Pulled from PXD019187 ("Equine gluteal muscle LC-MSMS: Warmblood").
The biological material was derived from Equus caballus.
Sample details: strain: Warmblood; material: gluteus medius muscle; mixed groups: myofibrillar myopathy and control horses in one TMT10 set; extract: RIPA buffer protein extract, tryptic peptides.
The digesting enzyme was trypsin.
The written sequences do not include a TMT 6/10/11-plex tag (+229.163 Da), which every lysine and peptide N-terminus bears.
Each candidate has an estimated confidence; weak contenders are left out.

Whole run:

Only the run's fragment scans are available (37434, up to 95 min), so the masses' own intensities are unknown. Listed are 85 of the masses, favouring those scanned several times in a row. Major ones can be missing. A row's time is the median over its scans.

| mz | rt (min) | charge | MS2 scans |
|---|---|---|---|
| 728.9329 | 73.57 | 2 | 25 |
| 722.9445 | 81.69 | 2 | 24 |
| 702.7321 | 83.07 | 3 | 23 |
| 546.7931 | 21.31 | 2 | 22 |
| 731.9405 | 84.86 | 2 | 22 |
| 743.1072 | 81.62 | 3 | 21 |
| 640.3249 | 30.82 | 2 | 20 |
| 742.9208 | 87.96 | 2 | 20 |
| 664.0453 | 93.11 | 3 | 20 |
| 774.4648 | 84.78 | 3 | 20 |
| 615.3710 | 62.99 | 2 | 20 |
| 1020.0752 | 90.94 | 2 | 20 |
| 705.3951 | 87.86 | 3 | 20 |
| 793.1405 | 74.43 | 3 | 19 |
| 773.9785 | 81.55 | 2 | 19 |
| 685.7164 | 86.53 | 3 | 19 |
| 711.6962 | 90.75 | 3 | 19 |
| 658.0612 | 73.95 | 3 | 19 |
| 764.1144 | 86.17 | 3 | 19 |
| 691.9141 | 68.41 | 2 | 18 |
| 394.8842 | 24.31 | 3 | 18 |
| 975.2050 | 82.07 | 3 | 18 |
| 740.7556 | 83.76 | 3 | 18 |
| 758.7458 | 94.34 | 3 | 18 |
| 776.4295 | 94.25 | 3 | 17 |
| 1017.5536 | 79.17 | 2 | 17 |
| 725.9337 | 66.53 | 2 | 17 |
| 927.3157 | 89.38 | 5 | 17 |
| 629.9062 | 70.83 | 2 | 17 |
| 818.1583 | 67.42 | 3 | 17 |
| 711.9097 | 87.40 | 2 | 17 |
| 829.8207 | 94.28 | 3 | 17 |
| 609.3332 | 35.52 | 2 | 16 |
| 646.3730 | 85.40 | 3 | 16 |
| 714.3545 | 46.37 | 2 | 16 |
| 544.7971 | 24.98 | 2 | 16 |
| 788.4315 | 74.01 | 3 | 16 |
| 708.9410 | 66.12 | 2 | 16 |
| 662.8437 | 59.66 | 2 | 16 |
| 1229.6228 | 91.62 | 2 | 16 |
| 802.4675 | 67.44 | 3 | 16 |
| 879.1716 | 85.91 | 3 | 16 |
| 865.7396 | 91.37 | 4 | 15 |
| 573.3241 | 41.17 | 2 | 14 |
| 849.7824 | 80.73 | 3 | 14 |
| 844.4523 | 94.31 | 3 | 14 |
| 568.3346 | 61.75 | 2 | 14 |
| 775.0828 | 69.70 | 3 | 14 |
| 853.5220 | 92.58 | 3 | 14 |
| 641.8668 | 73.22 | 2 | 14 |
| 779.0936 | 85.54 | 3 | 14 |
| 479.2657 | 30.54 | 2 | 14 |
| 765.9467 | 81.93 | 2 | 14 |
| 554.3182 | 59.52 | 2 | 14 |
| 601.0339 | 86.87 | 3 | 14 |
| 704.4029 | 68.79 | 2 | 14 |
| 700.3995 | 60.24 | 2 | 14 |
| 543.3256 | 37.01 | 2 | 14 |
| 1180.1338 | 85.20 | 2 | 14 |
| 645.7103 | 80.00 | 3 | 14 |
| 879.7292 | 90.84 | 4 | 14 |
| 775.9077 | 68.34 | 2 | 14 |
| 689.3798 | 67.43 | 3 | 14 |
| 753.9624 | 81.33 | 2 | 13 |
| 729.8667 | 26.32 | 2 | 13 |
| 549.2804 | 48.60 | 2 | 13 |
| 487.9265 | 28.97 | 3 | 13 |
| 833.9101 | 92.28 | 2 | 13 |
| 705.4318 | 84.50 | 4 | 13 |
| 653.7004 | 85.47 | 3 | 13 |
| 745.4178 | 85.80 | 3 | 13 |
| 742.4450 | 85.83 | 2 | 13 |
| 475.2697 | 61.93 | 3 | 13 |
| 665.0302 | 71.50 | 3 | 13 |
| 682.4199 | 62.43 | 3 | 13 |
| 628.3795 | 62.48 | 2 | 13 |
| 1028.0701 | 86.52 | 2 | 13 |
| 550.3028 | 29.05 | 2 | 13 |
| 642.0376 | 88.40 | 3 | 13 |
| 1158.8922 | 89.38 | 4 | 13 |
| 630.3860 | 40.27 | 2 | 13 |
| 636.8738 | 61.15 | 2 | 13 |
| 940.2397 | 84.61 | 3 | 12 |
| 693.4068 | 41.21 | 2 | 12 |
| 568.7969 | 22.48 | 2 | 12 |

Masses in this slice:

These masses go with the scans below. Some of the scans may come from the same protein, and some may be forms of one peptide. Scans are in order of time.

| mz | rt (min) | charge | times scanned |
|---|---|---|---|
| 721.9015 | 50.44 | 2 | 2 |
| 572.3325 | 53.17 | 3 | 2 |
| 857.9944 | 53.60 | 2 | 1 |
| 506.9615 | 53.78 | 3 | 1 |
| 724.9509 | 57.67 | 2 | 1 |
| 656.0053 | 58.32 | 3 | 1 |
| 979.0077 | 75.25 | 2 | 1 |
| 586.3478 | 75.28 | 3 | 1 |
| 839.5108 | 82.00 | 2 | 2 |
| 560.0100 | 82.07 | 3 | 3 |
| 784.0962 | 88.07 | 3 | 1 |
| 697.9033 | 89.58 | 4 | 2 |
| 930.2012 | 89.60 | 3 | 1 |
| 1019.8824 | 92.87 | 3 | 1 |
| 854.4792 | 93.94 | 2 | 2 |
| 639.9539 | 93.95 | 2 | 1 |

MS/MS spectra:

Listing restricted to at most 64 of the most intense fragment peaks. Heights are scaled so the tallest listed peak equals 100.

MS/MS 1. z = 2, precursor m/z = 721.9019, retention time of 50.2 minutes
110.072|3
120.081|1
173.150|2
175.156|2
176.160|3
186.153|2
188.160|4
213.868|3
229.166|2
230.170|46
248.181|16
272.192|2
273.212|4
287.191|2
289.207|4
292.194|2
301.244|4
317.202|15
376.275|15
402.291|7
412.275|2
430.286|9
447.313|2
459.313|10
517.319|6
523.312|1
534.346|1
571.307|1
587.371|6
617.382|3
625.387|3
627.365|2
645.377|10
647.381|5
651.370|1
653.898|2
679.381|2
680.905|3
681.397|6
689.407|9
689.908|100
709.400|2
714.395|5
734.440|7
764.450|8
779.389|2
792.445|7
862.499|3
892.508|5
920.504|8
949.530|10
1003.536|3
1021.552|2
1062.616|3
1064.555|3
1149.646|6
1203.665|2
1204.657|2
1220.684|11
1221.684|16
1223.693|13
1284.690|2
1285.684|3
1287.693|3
Identified fragments: 376.275 y1 +K | 523.312 y2 +M(ox) | 651.370 y3 +Q | 317.202 b1 +S | 430.286 b2 +I | 517.319 b3 +S | 645.377 b4 +Q | 792.445 b5 +F | 920.504 b6 +Q | 459.313 y2-CH4SO | 587.371 y3-CH4SO | 734.440 y4-CH4SO | 862.499 y5-CH4SO | 949.530 y6-CH4SO | 1062.616 y7-CH4SO | 412.275 b2-H2O | 627.365 b4-H2O | 1003.536 b7-CH4SO | 289.207 a1 | 402.291 a2 | 617.382 a4 | 764.450 a5 | 892.508 a6 | 689.908 parent-CH4SO²⁺ | 120.081 immonium F | 230.170 cleaved tag
Call: SISQFQM(ox)K, 99%

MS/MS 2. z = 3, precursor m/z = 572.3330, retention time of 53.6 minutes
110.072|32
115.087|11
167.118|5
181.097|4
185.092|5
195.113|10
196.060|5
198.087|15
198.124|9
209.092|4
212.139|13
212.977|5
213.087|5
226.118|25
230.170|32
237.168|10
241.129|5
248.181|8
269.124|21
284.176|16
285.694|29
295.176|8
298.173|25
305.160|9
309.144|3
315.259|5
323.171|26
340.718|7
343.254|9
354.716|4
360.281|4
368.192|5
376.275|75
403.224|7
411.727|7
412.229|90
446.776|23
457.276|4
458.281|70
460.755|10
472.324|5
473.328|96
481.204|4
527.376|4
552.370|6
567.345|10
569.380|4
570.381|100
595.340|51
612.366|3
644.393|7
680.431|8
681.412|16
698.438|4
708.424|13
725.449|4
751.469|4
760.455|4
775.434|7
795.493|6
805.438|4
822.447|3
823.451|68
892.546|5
Identified fragments: 376.275 y1 +K | 473.328 y2 +P | 237.168 y2²⁺ | 570.381 y3 +P | 285.694 y3²⁺ | 698.438 y4 +Q | 795.493 y5 +P | 892.546 y6 +P | 446.776 y6²⁺ | 343.254 b1 +L | 458.281 b2 +D | 595.340 b3 +H | 298.173 b3²⁺ | 708.424 b4 +L | 354.716 b4²⁺ | 823.451 b5 +D | 412.229 b5²⁺ | 460.755 b6²⁺ +P | 552.370 y3-H2O | 680.431 y4-H2O | 681.412 y4-NH3 | 805.438 b5-H2O | 403.224 b5-H2O²⁺ | 315.259 a1 | 567.345 a3 | 167.118 internal-PP-CO | 185.092 internal-DP-CO | 195.113 internal-PP | 198.124 internal-PQ-CO | 213.087 internal-DP | 226.118 internal-PQ | 323.171 internal-PPQ | 481.204 internal-DHLD | 110.072 immonium H | 230.170 cleaved tag
Call: LDHLDPPQPPK, 99%

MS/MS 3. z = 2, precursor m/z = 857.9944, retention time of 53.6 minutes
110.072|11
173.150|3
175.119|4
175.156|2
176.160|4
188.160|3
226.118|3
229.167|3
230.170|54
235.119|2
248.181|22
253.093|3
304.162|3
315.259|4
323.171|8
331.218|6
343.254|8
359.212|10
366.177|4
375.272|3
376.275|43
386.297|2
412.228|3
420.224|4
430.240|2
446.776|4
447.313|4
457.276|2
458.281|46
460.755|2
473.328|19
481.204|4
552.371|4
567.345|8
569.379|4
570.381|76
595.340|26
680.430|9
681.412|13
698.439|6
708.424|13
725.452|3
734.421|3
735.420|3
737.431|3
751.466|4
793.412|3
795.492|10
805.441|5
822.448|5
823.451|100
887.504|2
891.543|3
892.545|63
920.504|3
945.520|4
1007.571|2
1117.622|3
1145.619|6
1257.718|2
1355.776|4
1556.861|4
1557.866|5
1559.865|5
Same neutral mass as scan 2, at another charge and at about the same time. Shared peaks include that scan's b6²⁺, y1, y2, y3, y4, y5, y6 and y6²⁺.
Identified fragments: 376.275 y1 +K | 473.328 y2 +P | 570.381 y3 +P | 698.439 y4 +Q | 795.492 y5 +P | 892.545 y6 +P | 446.776 y6²⁺ | 1007.571 y7 +D | 1257.718 y9 +HL | 343.254 b1 +L | 458.281 b2 +D | 595.340 b3 +H | 708.424 b4 +L | 823.451 b5 +D | 412.228 b5²⁺ | 920.504 b6 +P | 460.755 b6²⁺ | 1145.619 b8 +PQ | 552.371 y3-H2O | 680.430 y4-H2O | 681.412 y4-NH3 | 805.441 b5-H2O | 315.259 a1 | 567.345 a3 | 1117.622 a8 | 226.118 internal-PQ | 253.093 internal-DH | 323.171 internal-PPQ | 366.177 internal-DHL | 420.224 internal-PPQP | 481.204 internal-DHLD | 110.072 immonium H | 230.170 cleaved tag
Call: LDHLDPPQPPK, 99%

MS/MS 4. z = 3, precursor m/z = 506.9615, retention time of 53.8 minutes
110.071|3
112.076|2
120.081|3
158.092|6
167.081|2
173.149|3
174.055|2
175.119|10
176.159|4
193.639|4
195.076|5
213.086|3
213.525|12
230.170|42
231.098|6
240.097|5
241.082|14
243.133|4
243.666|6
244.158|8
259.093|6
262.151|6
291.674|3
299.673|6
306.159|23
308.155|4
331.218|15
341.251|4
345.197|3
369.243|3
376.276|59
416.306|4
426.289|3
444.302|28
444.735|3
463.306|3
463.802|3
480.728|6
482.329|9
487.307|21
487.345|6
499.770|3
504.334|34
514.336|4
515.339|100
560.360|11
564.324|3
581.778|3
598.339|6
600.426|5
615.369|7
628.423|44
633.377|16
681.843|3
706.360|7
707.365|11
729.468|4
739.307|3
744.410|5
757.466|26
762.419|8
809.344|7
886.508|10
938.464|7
Identified fragments: 376.276 y1 +K | 504.334 y2 +Q | 633.377 y3 +E | 762.419 y4 +E | 331.218 b1 +T | 444.302 b2 +L | 515.339 b3 +A | 628.423 b4 +L | 757.466 b5 +E | 886.508 b6 +E | 487.307 y2-NH3 | 244.158 y2-NH3²⁺ | 615.369 y3-H2O | 744.410 y4-H2O | 426.289 b2-H2O | 416.306 a2 | 487.345 a3 | 600.426 a4 | 729.468 a5 | 231.098 internal-EE-CO | 241.082 internal-EE-H2O | 243.133 internal-LE | 259.093 internal-EE | 230.170 cleaved tag
Call: TLALEEEQK, 99%

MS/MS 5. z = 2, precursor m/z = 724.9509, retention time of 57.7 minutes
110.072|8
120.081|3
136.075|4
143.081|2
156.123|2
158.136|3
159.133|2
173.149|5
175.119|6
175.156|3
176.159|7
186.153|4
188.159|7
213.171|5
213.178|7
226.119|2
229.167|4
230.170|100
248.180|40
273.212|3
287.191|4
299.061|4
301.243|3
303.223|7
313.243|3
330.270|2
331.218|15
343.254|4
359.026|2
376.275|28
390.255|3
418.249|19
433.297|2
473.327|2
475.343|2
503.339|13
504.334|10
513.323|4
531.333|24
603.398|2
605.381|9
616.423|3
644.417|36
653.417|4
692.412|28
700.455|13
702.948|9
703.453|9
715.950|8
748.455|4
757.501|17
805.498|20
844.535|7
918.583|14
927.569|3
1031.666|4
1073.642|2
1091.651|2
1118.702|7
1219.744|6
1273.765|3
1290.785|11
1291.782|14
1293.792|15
Identified fragments: 376.275 y1 +K | 504.334 y2 +Q | 605.381 y3 +T | 692.412 y4 +S | 805.498 y5 +I | 918.583 y6 +L | 1031.666 y7 +I | 1118.702 y8 +S | 331.218 b1 +T | 418.249 b2 +S | 531.333 b3 +I | 644.417 b4 +L | 757.501 b5 +I | 844.535 b6 +S | 1073.642 b8 +TQ | 513.323 b3-H2O | 927.569 b7-H2O | 303.223 a1 | 390.255 a2 | 503.339 a3 | 616.423 a4 | 715.950 parent-H2O²⁺ | 230.170 cleaved tag
Call: TSILISTQK, 99%

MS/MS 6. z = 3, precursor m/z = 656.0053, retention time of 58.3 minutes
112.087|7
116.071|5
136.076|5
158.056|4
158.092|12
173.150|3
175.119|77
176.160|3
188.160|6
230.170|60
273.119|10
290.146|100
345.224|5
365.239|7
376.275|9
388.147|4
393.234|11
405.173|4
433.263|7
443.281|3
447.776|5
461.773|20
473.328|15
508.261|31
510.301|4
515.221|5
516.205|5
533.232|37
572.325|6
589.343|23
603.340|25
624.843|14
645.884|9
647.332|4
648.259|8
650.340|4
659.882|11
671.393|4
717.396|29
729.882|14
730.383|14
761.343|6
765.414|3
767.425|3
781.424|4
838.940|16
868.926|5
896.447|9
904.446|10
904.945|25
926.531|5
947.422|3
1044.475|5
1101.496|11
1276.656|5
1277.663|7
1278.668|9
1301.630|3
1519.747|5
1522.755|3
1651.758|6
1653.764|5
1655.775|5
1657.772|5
Identified fragments: 175.119 y1 +R | 290.146 y2 +D | 405.173 y3 +D | 533.232 y4 +Q | 648.259 y5 +D | 761.343 y6 +L | 947.422 y7 +W | 1044.475 y8 +P | 1101.496 y9 +G | 729.882 y10²⁺ +K | 393.234 b1 +Y | 508.261 b2 +D | 433.263 b3²⁺ +K | 461.773 b4²⁺ +G | 510.301 b5²⁺ +P | 603.340 b6²⁺ +W | 659.882 b7²⁺ +L | 717.396 b8²⁺ +D | 781.424 b9²⁺ +Q | 838.940 b10²⁺ +D | 896.447 b11²⁺ +D | 158.092 y1-NH3 | 273.119 y2-NH3 | 388.147 y3-NH3 | 515.221 y4-H2O | 516.205 y4-NH3 | 365.239 a1 | 112.087 immonium R-NH3 | 136.076 immonium Y | 230.170 cleaved tag | 730.383 y10²⁺ isotope
Call: YDKGPWLDQDDR, 99%

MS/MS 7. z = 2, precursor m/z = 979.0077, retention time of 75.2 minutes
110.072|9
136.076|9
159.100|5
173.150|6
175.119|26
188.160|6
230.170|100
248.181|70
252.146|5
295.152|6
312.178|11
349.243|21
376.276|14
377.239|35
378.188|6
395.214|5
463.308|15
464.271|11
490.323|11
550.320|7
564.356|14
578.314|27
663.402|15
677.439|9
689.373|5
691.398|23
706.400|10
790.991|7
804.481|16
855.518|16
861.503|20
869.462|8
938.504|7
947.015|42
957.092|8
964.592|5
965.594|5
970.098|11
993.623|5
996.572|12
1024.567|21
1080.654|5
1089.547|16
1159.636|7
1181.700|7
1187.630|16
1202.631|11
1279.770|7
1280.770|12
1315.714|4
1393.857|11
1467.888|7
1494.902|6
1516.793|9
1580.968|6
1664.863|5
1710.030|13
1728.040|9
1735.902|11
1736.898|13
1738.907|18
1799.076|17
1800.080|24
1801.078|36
Identified fragments: 175.119 y1 +R | 312.178 y2 +H | 377.239 b1 +F | 464.271 b2 +S | 578.314 b3 +N | 691.398 b4 +L | 804.481 b5 +L | 861.503 b6 +G | 1024.567 b7 +Y | 1187.630 b8 +Y | 295.152 y2-NH3 | 395.214 y3-CH4SO | 706.400 y6-CH4SO | 869.462 y7-CH4SO | 1089.547 y9-CH4SO | 1202.631 y10-CH4SO | 1315.714 y11-CH4SO | 1516.793 y13-CH4SO | 349.243 a1 | 550.320 a3 | 663.402 a4 | 996.572 a7 | 1159.636 a8 | 947.015 parent-CH4SO²⁺ | 110.072 immonium H | 136.076 immonium Y | 230.170 cleaved tag
Call: FSNLLGYYPTIM(ox)HR, 99%

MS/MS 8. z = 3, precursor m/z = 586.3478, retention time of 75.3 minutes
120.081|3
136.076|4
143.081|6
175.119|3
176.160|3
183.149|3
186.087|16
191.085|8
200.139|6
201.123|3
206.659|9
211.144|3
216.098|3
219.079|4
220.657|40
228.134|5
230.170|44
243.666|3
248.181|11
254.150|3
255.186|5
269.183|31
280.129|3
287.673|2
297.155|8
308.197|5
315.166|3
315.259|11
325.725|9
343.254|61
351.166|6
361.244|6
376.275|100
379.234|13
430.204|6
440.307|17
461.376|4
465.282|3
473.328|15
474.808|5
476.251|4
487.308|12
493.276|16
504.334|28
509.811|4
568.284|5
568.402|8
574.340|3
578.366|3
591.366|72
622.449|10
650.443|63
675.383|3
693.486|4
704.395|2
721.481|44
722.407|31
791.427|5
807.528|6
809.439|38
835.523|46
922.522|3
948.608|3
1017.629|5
Identified fragments: 376.275 y1 +K | 504.334 y2 +Q | 591.366 y3 +S | 722.407 y4 +M | 809.439 y5 +S | 922.522 y6 +L | 343.254 b1 +L | 440.307 b2 +P | 650.443 b4 +PL | 721.481 b5 +A | 835.523 b6 +N | 948.608 b7 +L | 487.308 y2-NH3 | 574.340 y3-NH3 | 287.673 y3-NH3²⁺ | 704.395 y4-H2O | 791.427 y5-H2O | 1017.629 b8-H2O | 315.259 a1 | 622.449 a4 | 693.486 a5 | 807.528 a6 | 183.149 internal-PL-CO | 186.087 internal-AN | 191.085 internal-SM-CO | 200.139 internal-NL-CO | 201.123 internal-LS | 211.144 internal-PL | 216.098 internal-SQ | 219.079 internal-SM | 228.134 internal-NL | 297.155 internal-NLS-H2O | 308.197 internal-PPL | 315.166 internal-NLS | 379.234 internal-PPLA | 493.276 internal-PPLAN | 230.170 cleaved tag
Call: LPPLANLSMSQK, 99%

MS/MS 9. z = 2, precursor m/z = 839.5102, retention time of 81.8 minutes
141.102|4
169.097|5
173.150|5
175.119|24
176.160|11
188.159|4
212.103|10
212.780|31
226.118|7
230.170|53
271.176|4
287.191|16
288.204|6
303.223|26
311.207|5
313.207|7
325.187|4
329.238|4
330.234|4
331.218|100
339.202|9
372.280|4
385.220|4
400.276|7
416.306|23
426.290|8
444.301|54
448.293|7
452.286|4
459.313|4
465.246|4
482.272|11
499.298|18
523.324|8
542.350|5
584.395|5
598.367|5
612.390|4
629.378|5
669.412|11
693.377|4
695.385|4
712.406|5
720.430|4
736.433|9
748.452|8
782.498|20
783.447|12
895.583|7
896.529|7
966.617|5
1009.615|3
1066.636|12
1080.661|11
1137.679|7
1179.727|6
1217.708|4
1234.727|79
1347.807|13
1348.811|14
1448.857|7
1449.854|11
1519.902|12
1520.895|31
Identified fragments: 175.119 y1 +R | 288.204 y2 +L | 499.298 y4 +PN | 598.367 y5 +V | 712.406 y6 +N | 783.447 y7 +A | 896.529 y8 +L | 1009.615 y9 +L | 1066.636 y10 +G | 1137.679 y11 +A | 1234.727 y12 +P | 1347.807 y13 +L | 331.218 b1 +T | 444.301 b2 +L | 612.390 b4 +PA | 669.412 b5 +G | 782.498 b6 +L | 895.583 b7 +L | 966.617 b8 +A | 1080.661 b9 +N | 1179.727 b10 +V | 271.176 y2-NH3 | 385.220 y3-NH3 | 482.272 y4-NH3 | 695.385 y6-NH3 | 1217.708 y12-NH3 | 426.290 b2-H2O | 303.223 a1 | 416.306 a2 | 584.395 a4 | 141.102 internal-PA-CO | 169.097 internal-PA | 212.103 internal-PN | 226.118 internal-PAG | 325.187 internal-PNL | 339.202 internal-LPAG | 452.286 internal-PAGLL | 523.324 internal-PAGLLA | 230.170 cleaved tag | 1348.811 y13 isotope
Call: TLPAGLLANVPNLR, 99%

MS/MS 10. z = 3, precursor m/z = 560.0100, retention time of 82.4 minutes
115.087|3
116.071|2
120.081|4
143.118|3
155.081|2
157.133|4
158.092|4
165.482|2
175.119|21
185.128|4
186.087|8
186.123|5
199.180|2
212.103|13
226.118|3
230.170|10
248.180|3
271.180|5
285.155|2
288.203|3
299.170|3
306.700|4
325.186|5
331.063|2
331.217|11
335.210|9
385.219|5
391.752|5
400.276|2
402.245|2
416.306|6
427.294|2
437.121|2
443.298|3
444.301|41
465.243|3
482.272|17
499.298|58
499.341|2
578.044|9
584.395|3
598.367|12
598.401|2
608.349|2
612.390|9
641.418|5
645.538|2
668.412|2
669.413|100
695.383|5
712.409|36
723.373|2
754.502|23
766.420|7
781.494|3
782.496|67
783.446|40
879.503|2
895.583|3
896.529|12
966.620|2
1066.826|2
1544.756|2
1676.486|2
The same neutral mass as scan 9, in a different charge state. Recurring here: that scan's b8, y1, y2, y4, y5, y6, y7 and y8.
Identified fragments: 175.119 y1 +R | 288.203 y2 +L | 402.245 y3 +N | 499.298 y4 +P | 598.367 y5 +V | 712.409 y6 +N | 783.446 y7 +A | 896.529 y8 +L | 331.217 b1 +T | 444.301 b2 +L | 612.390 b4 +PA | 669.413 b5 +G | 782.496 b6 +L | 895.583 b7 +L | 966.620 b8 +A | 158.092 y1-NH3 | 385.219 y3-NH3 | 482.272 y4-NH3 | 695.383 y6-NH3 | 766.420 y7-NH3 | 879.503 y8-NH3 | 416.306 a2 | 584.395 a4 | 641.418 a5 | 754.502 a6 | 157.133 internal-LA-CO | 185.128 internal-LA | 186.087 internal-AN | 212.103 internal-PN | 226.118 internal-PAG | 285.155 internal-ANV | 299.170 internal-LAN | 325.186 internal-PNL | 230.170 cleaved tag
Call: TLPAGLLANVPNLR, 99%

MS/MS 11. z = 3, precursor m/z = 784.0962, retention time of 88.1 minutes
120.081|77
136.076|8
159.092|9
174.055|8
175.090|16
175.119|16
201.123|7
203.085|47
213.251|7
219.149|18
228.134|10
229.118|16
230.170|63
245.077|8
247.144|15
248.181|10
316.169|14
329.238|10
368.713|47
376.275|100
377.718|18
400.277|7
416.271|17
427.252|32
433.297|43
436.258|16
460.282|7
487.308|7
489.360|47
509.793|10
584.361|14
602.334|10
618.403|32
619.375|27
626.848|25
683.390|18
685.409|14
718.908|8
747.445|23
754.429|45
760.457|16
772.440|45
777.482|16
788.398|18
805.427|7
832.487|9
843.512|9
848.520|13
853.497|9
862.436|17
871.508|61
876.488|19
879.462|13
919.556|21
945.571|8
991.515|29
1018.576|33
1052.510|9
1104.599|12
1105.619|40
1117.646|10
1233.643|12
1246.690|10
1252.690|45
Identified fragments: 376.275 y1 +K | 489.360 y2 +L | 618.403 y3 +E | 747.445 y4 +E | 876.488 y5 +E | 991.515 y6 +D | 1104.599 y7 +L | 1233.643 y8 +E | 329.238 b1 +V | 416.271 b2 +S | 584.361 b4 +PA | 685.409 b5 +T | 772.440 b6 +S | 871.508 b7 +V | 1018.576 b8 +F | 1117.646 b9 +V | 1246.690 b10 +E | 754.429 b6-H2O | 853.497 b7-H2O | 843.512 a7 | 201.123 internal-VE-CO | 219.149 internal-VF-CO | 229.118 internal-VE | 245.077 internal-DE | 247.144 internal-VF | 120.081 immonium F | 230.170 cleaved tag
Call: VSPATSVFVELDEEELK, 99%

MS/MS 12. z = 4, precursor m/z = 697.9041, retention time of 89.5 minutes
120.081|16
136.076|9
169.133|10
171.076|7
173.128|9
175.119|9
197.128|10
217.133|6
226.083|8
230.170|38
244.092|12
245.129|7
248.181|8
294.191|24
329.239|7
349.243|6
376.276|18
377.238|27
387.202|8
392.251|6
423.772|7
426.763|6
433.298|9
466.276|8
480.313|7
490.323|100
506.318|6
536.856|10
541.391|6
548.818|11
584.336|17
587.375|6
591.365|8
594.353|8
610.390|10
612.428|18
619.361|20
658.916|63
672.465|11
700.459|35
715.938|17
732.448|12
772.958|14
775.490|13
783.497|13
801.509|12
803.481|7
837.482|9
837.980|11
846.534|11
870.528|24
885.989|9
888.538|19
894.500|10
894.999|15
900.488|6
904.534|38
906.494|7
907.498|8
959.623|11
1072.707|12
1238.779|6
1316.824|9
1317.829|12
Identified fragments: 175.119 y1 +R | 846.534 y5 | 423.772 y5²⁺ | 959.623 y6 +I | 480.313 y6²⁺ | 1072.707 y7 +L | 536.856 y7²⁺ | 610.390 y8²⁺ +F | 1316.824 y9 +P | 658.916 y9²⁺ | 715.938 y10²⁺ +N | 772.958 y11²⁺ +N | 837.482 y12²⁺ +E | 894.500 y13²⁺ +N | 377.238 b1 +F | 490.323 b2 +L | 587.375 b3 +P | 700.459 b4 +L | 801.509 b5 +T | 888.538 b6 +S | 885.989 y13-NH3²⁺ | 783.497 b5-H2O | 870.528 b6-H2O | 349.243 a1 | 672.465 a4 | 217.133 internal-PF-CO | 226.083 internal-NE-H2O | 244.092 internal-NE | 245.129 internal-PF | 120.081 immonium F | 230.170 cleaved tag | 837.980 y12²⁺ isotope | 894.999 y13²⁺ isotope | 1317.829 y9 isotope
Call: FLPLTSINENNPFLINSIKR, 99%

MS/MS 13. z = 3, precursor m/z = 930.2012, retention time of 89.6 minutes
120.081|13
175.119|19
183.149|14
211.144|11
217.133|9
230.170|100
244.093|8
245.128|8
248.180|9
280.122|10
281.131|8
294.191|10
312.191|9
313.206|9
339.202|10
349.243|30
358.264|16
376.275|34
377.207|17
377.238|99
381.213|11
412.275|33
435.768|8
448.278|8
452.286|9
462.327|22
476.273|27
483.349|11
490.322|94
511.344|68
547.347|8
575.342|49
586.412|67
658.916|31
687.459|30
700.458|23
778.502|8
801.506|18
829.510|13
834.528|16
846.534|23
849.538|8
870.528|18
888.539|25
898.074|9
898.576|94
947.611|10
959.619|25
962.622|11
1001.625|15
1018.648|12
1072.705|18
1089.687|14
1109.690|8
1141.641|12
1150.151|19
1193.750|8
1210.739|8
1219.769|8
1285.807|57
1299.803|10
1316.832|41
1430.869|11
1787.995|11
Same neutral mass as scan 12, at another charge and at about the same time. Shared peaks include that scan's b5, b6, y1, y5, y6, y7, y9 and y9²⁺.
Identified fragments: 175.119 y1 +R | 846.534 y5 | 959.619 y6 +I | 1072.705 y7 +L | 1219.769 y8 +F | 1316.832 y9 +P | 658.916 y9²⁺ | 1430.869 y10 +N | 1787.995 y13 +NEN | 1150.151 y18²⁺ | 377.238 b1 +F | 490.322 b2 +L | 700.458 b4 +PL | 801.506 b5 +T | 888.539 b6 +S | 1001.625 b7 +I | 829.510 y5-NH3 | 1299.803 y9-NH3 | 1141.641 y18-NH3²⁺ | 870.528 b6-H2O | 349.243 a1 | 462.327 a2 | 183.149 internal-LP-CO | 211.144 internal-LP | 217.133 internal-PF-CO | 244.093 internal-NE | 245.128 internal-PF | 312.191 internal-PLT | 120.081 immonium F | 230.170 cleaved tag
Call: FLPLTSINENNPFLINSIKR, 99%
Likely interfering peptide: M(ox)VVPVAALFTPLK, charge 2, m/z 930.57; its peaks: 376.275 y1 | 476.273 b2 | 575.342 b3 | 586.412 y3 | 687.459 y4 | 834.528 y5 | 947.611 y6 | 1018.648 y7 | 1089.687 y8 | 1285.807 y10

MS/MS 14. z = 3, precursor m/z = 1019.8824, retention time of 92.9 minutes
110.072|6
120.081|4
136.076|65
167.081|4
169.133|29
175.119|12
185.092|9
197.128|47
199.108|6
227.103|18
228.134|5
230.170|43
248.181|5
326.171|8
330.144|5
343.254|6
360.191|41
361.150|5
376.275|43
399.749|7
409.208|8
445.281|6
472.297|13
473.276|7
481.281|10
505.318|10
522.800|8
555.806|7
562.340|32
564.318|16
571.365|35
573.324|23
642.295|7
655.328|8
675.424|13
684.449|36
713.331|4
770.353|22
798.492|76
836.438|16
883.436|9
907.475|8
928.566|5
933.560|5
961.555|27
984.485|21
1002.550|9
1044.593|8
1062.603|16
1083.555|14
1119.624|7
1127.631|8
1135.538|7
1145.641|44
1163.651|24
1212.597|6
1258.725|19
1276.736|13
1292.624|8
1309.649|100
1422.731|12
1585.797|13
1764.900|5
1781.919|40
Identified fragments: 175.119 y1 +R | 642.295 y5 | 713.331 y6 +A | 770.353 y7 +G | 883.436 y8 +I | 984.485 y9 +T | 1083.555 y10 +V | 1212.597 y11 +E | 1309.649 y12 +P | 655.328 y12²⁺ | 1422.731 y13 +L | 1585.797 y14 +Y | 1781.919 y16 +PV | 343.254 b1 +L | 472.297 b2 +E | 571.365 b3 +V | 684.449 b4 +L | 798.492 b5 +N | 961.555 b6 +Y | 1062.603 b7 +T | 1163.651 b8 +T | 1276.736 b9 +I | 1292.624 y12-NH3 | 1764.900 y16-NH3 | 1044.593 b7-H2O | 1145.641 b8-H2O | 1258.725 b9-H2O | 933.560 a6 | 169.133 internal-PV-CO | 197.128 internal-PV | 199.108 internal-PE-CO | 227.103 internal-PE | 228.134 internal-LN | 326.171 internal-PEV | 360.191 internal-PVY | 473.276 internal-IPVY | 110.072 immonium H | 136.076 immonium Y | 230.170 cleaved tag
Call: LEVLNYTTIPVYLPEVTIGAHQSDR, 99%

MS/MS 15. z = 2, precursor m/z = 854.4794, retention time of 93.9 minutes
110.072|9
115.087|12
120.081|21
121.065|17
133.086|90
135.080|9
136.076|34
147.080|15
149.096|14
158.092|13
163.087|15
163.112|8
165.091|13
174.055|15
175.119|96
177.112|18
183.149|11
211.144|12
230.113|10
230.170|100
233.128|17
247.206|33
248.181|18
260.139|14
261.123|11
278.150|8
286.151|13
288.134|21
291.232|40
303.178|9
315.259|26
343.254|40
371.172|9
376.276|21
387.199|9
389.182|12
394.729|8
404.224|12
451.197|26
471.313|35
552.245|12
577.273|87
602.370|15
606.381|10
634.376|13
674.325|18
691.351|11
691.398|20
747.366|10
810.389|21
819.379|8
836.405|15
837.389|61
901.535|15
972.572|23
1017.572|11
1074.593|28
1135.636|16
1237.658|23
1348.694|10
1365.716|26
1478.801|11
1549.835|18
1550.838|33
Identified fragments: 175.119 y1 +R | 404.224 y7²⁺ | 1017.572 y9 +PL | 1074.593 y10 +G | 1237.658 y11 +Y | 1365.716 y12 +Q | 343.254 b1 +L | 471.313 b2 +Q | 634.376 b3 +Y | 691.398 b4 +G | 901.535 b6 +PL | 972.572 b7 +A | 1135.636 b8 +Y | 158.092 y1-NH3 | 1348.694 y12-NH3 | 315.259 a1 | 606.381 a3 | 136.076 immonium Y | 230.170 cleaved tag
Call: LQYGPLAYILGDR, 99%

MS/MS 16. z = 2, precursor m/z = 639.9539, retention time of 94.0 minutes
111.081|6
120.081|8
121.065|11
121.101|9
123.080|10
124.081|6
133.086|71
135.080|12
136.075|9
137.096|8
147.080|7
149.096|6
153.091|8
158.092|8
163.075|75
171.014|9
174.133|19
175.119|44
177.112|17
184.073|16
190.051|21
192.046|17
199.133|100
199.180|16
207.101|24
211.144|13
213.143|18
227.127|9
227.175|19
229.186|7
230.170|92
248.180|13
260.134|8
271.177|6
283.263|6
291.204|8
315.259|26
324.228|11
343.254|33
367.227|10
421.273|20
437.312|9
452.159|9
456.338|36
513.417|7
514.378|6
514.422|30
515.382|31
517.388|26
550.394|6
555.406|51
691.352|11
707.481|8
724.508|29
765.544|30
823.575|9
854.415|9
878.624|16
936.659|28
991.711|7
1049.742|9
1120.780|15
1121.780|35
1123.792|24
Identified fragments: 175.119 y1 +R | 724.508 y6 | 823.575 y7 +V | 936.659 y8 +L | 343.254 b1 +I | 456.338 b2 +L | 555.406 b3 +V | 765.544 b5 +PL | 878.624 b6 +I | 991.711 b7 +L | 158.092 y1-NH3 | 271.177 y2-NH3 | 707.481 y6-NH3 | 315.259 a1 | 324.228 internal-PLI | 437.312 internal-PLIL | 550.394 internal-PLILL | 230.170 cleaved tag
Call: ILVPLILLR, 99%

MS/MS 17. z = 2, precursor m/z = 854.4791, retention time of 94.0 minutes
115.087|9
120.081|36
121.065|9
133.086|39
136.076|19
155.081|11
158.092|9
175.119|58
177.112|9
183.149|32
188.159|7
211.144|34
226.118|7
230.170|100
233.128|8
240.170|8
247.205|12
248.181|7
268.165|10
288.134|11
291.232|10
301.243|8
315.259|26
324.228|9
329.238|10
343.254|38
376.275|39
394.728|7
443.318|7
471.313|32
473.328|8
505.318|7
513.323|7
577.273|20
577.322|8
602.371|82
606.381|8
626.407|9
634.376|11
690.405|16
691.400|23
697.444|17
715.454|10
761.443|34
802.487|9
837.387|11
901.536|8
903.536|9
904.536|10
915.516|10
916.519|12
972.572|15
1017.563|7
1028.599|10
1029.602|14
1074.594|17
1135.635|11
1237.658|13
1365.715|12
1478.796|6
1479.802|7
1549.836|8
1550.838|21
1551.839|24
The same precursor as scan 15 and at about the same time. The peaks in common include scan 15's b4, b6, b7, b8, y1, y10, y11 and y12.
Identified fragments: 175.119 y1 +R | 1074.594 y10 | 1237.658 y11 +Y | 1365.715 y12 +Q | 343.254 b1 +L | 471.313 b2 +Q | 634.376 b3 +Y | 691.400 b4 +G | 901.536 b6 +PL | 972.572 b7 +A | 1135.635 b8 +Y | 158.092 y1-NH3 | 315.259 a1 | 443.318 a2 | 606.381 a3 | 268.165 internal-GPL | 136.076 immonium Y | 230.170 cleaved tag
Call: LQYGPLAYILGDR, 99%

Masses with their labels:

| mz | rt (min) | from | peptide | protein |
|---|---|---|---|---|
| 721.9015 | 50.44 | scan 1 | SISQFQM(ox)K | MT-ND5 |
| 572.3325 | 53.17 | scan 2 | LDHLDPPQPPK | CCDC13 |
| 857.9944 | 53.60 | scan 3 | LDHLDPPQPPK | CCDC13 |
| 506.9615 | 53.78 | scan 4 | TLALEEEQK | CCDC13 |
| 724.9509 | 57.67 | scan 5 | TSILISTQK | MT-ND5 |
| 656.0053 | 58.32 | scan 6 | YDKGPWLDQDDR | NDUFA10 |
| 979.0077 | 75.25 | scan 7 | FSNLLGYYPTIM(ox)HR | MT-ND5 |
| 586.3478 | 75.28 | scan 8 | LPPLANLSMSQK | MT-ND5 |
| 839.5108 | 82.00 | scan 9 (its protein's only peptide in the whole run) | TLPAGLLANVPNLR | LRG1 (rests on one peptide) |
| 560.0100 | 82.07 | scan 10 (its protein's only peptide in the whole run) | TLPAGLLANVPNLR | LRG1 (rests on one peptide) |
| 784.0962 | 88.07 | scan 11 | VSPATSVFVELDEEELK | BCL2L13 |
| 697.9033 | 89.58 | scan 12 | FLPLTSINENNPFLINSIKR | MT-ND5 |
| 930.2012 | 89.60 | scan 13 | FLPLTSINENNPFLINSIKR | MT-ND5 |
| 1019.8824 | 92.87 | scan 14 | LEVLNYTTIPVYLPEVTIGAHQSDR | NDUFA10 |
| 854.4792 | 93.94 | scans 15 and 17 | LQYGPLAYILGDR | NDUFA10 |
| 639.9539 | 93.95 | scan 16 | ILVPLILLR | BCL2L13 |

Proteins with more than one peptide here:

- Scans 1, 5, 7, 8, 12 and 13: 5 peptides of NADH-ubiquinone oxidoreductase chain 5 (MT-ND5, P48656). These scans cover residues 435-454, 520-545 and 563-579 of its 604 residues.
- Scans 2, 3 and 4: 2 peptides of Coiled-coil domain containing 13 (CCDC13, F7CSR9). These scans cover residues 407-417 and 580-588 of its 595 residues.
- Scans 6, 14, 15 and 17: 3 peptides of NADH dehydrogenase [ubiquinone] 1 alpha subcomplex subunit 10, mitochondrial (NDUFA10, A0A9L0SF30). These scans cover residues 36-48, 278-289 and 302-326 of its 382 residues.
- Scans 11 and 16: 2 peptides of BCL2 like 13 (BCL2L13, F6QLG3). These scans cover residues 153-161 and 370-386 of its 468 residues.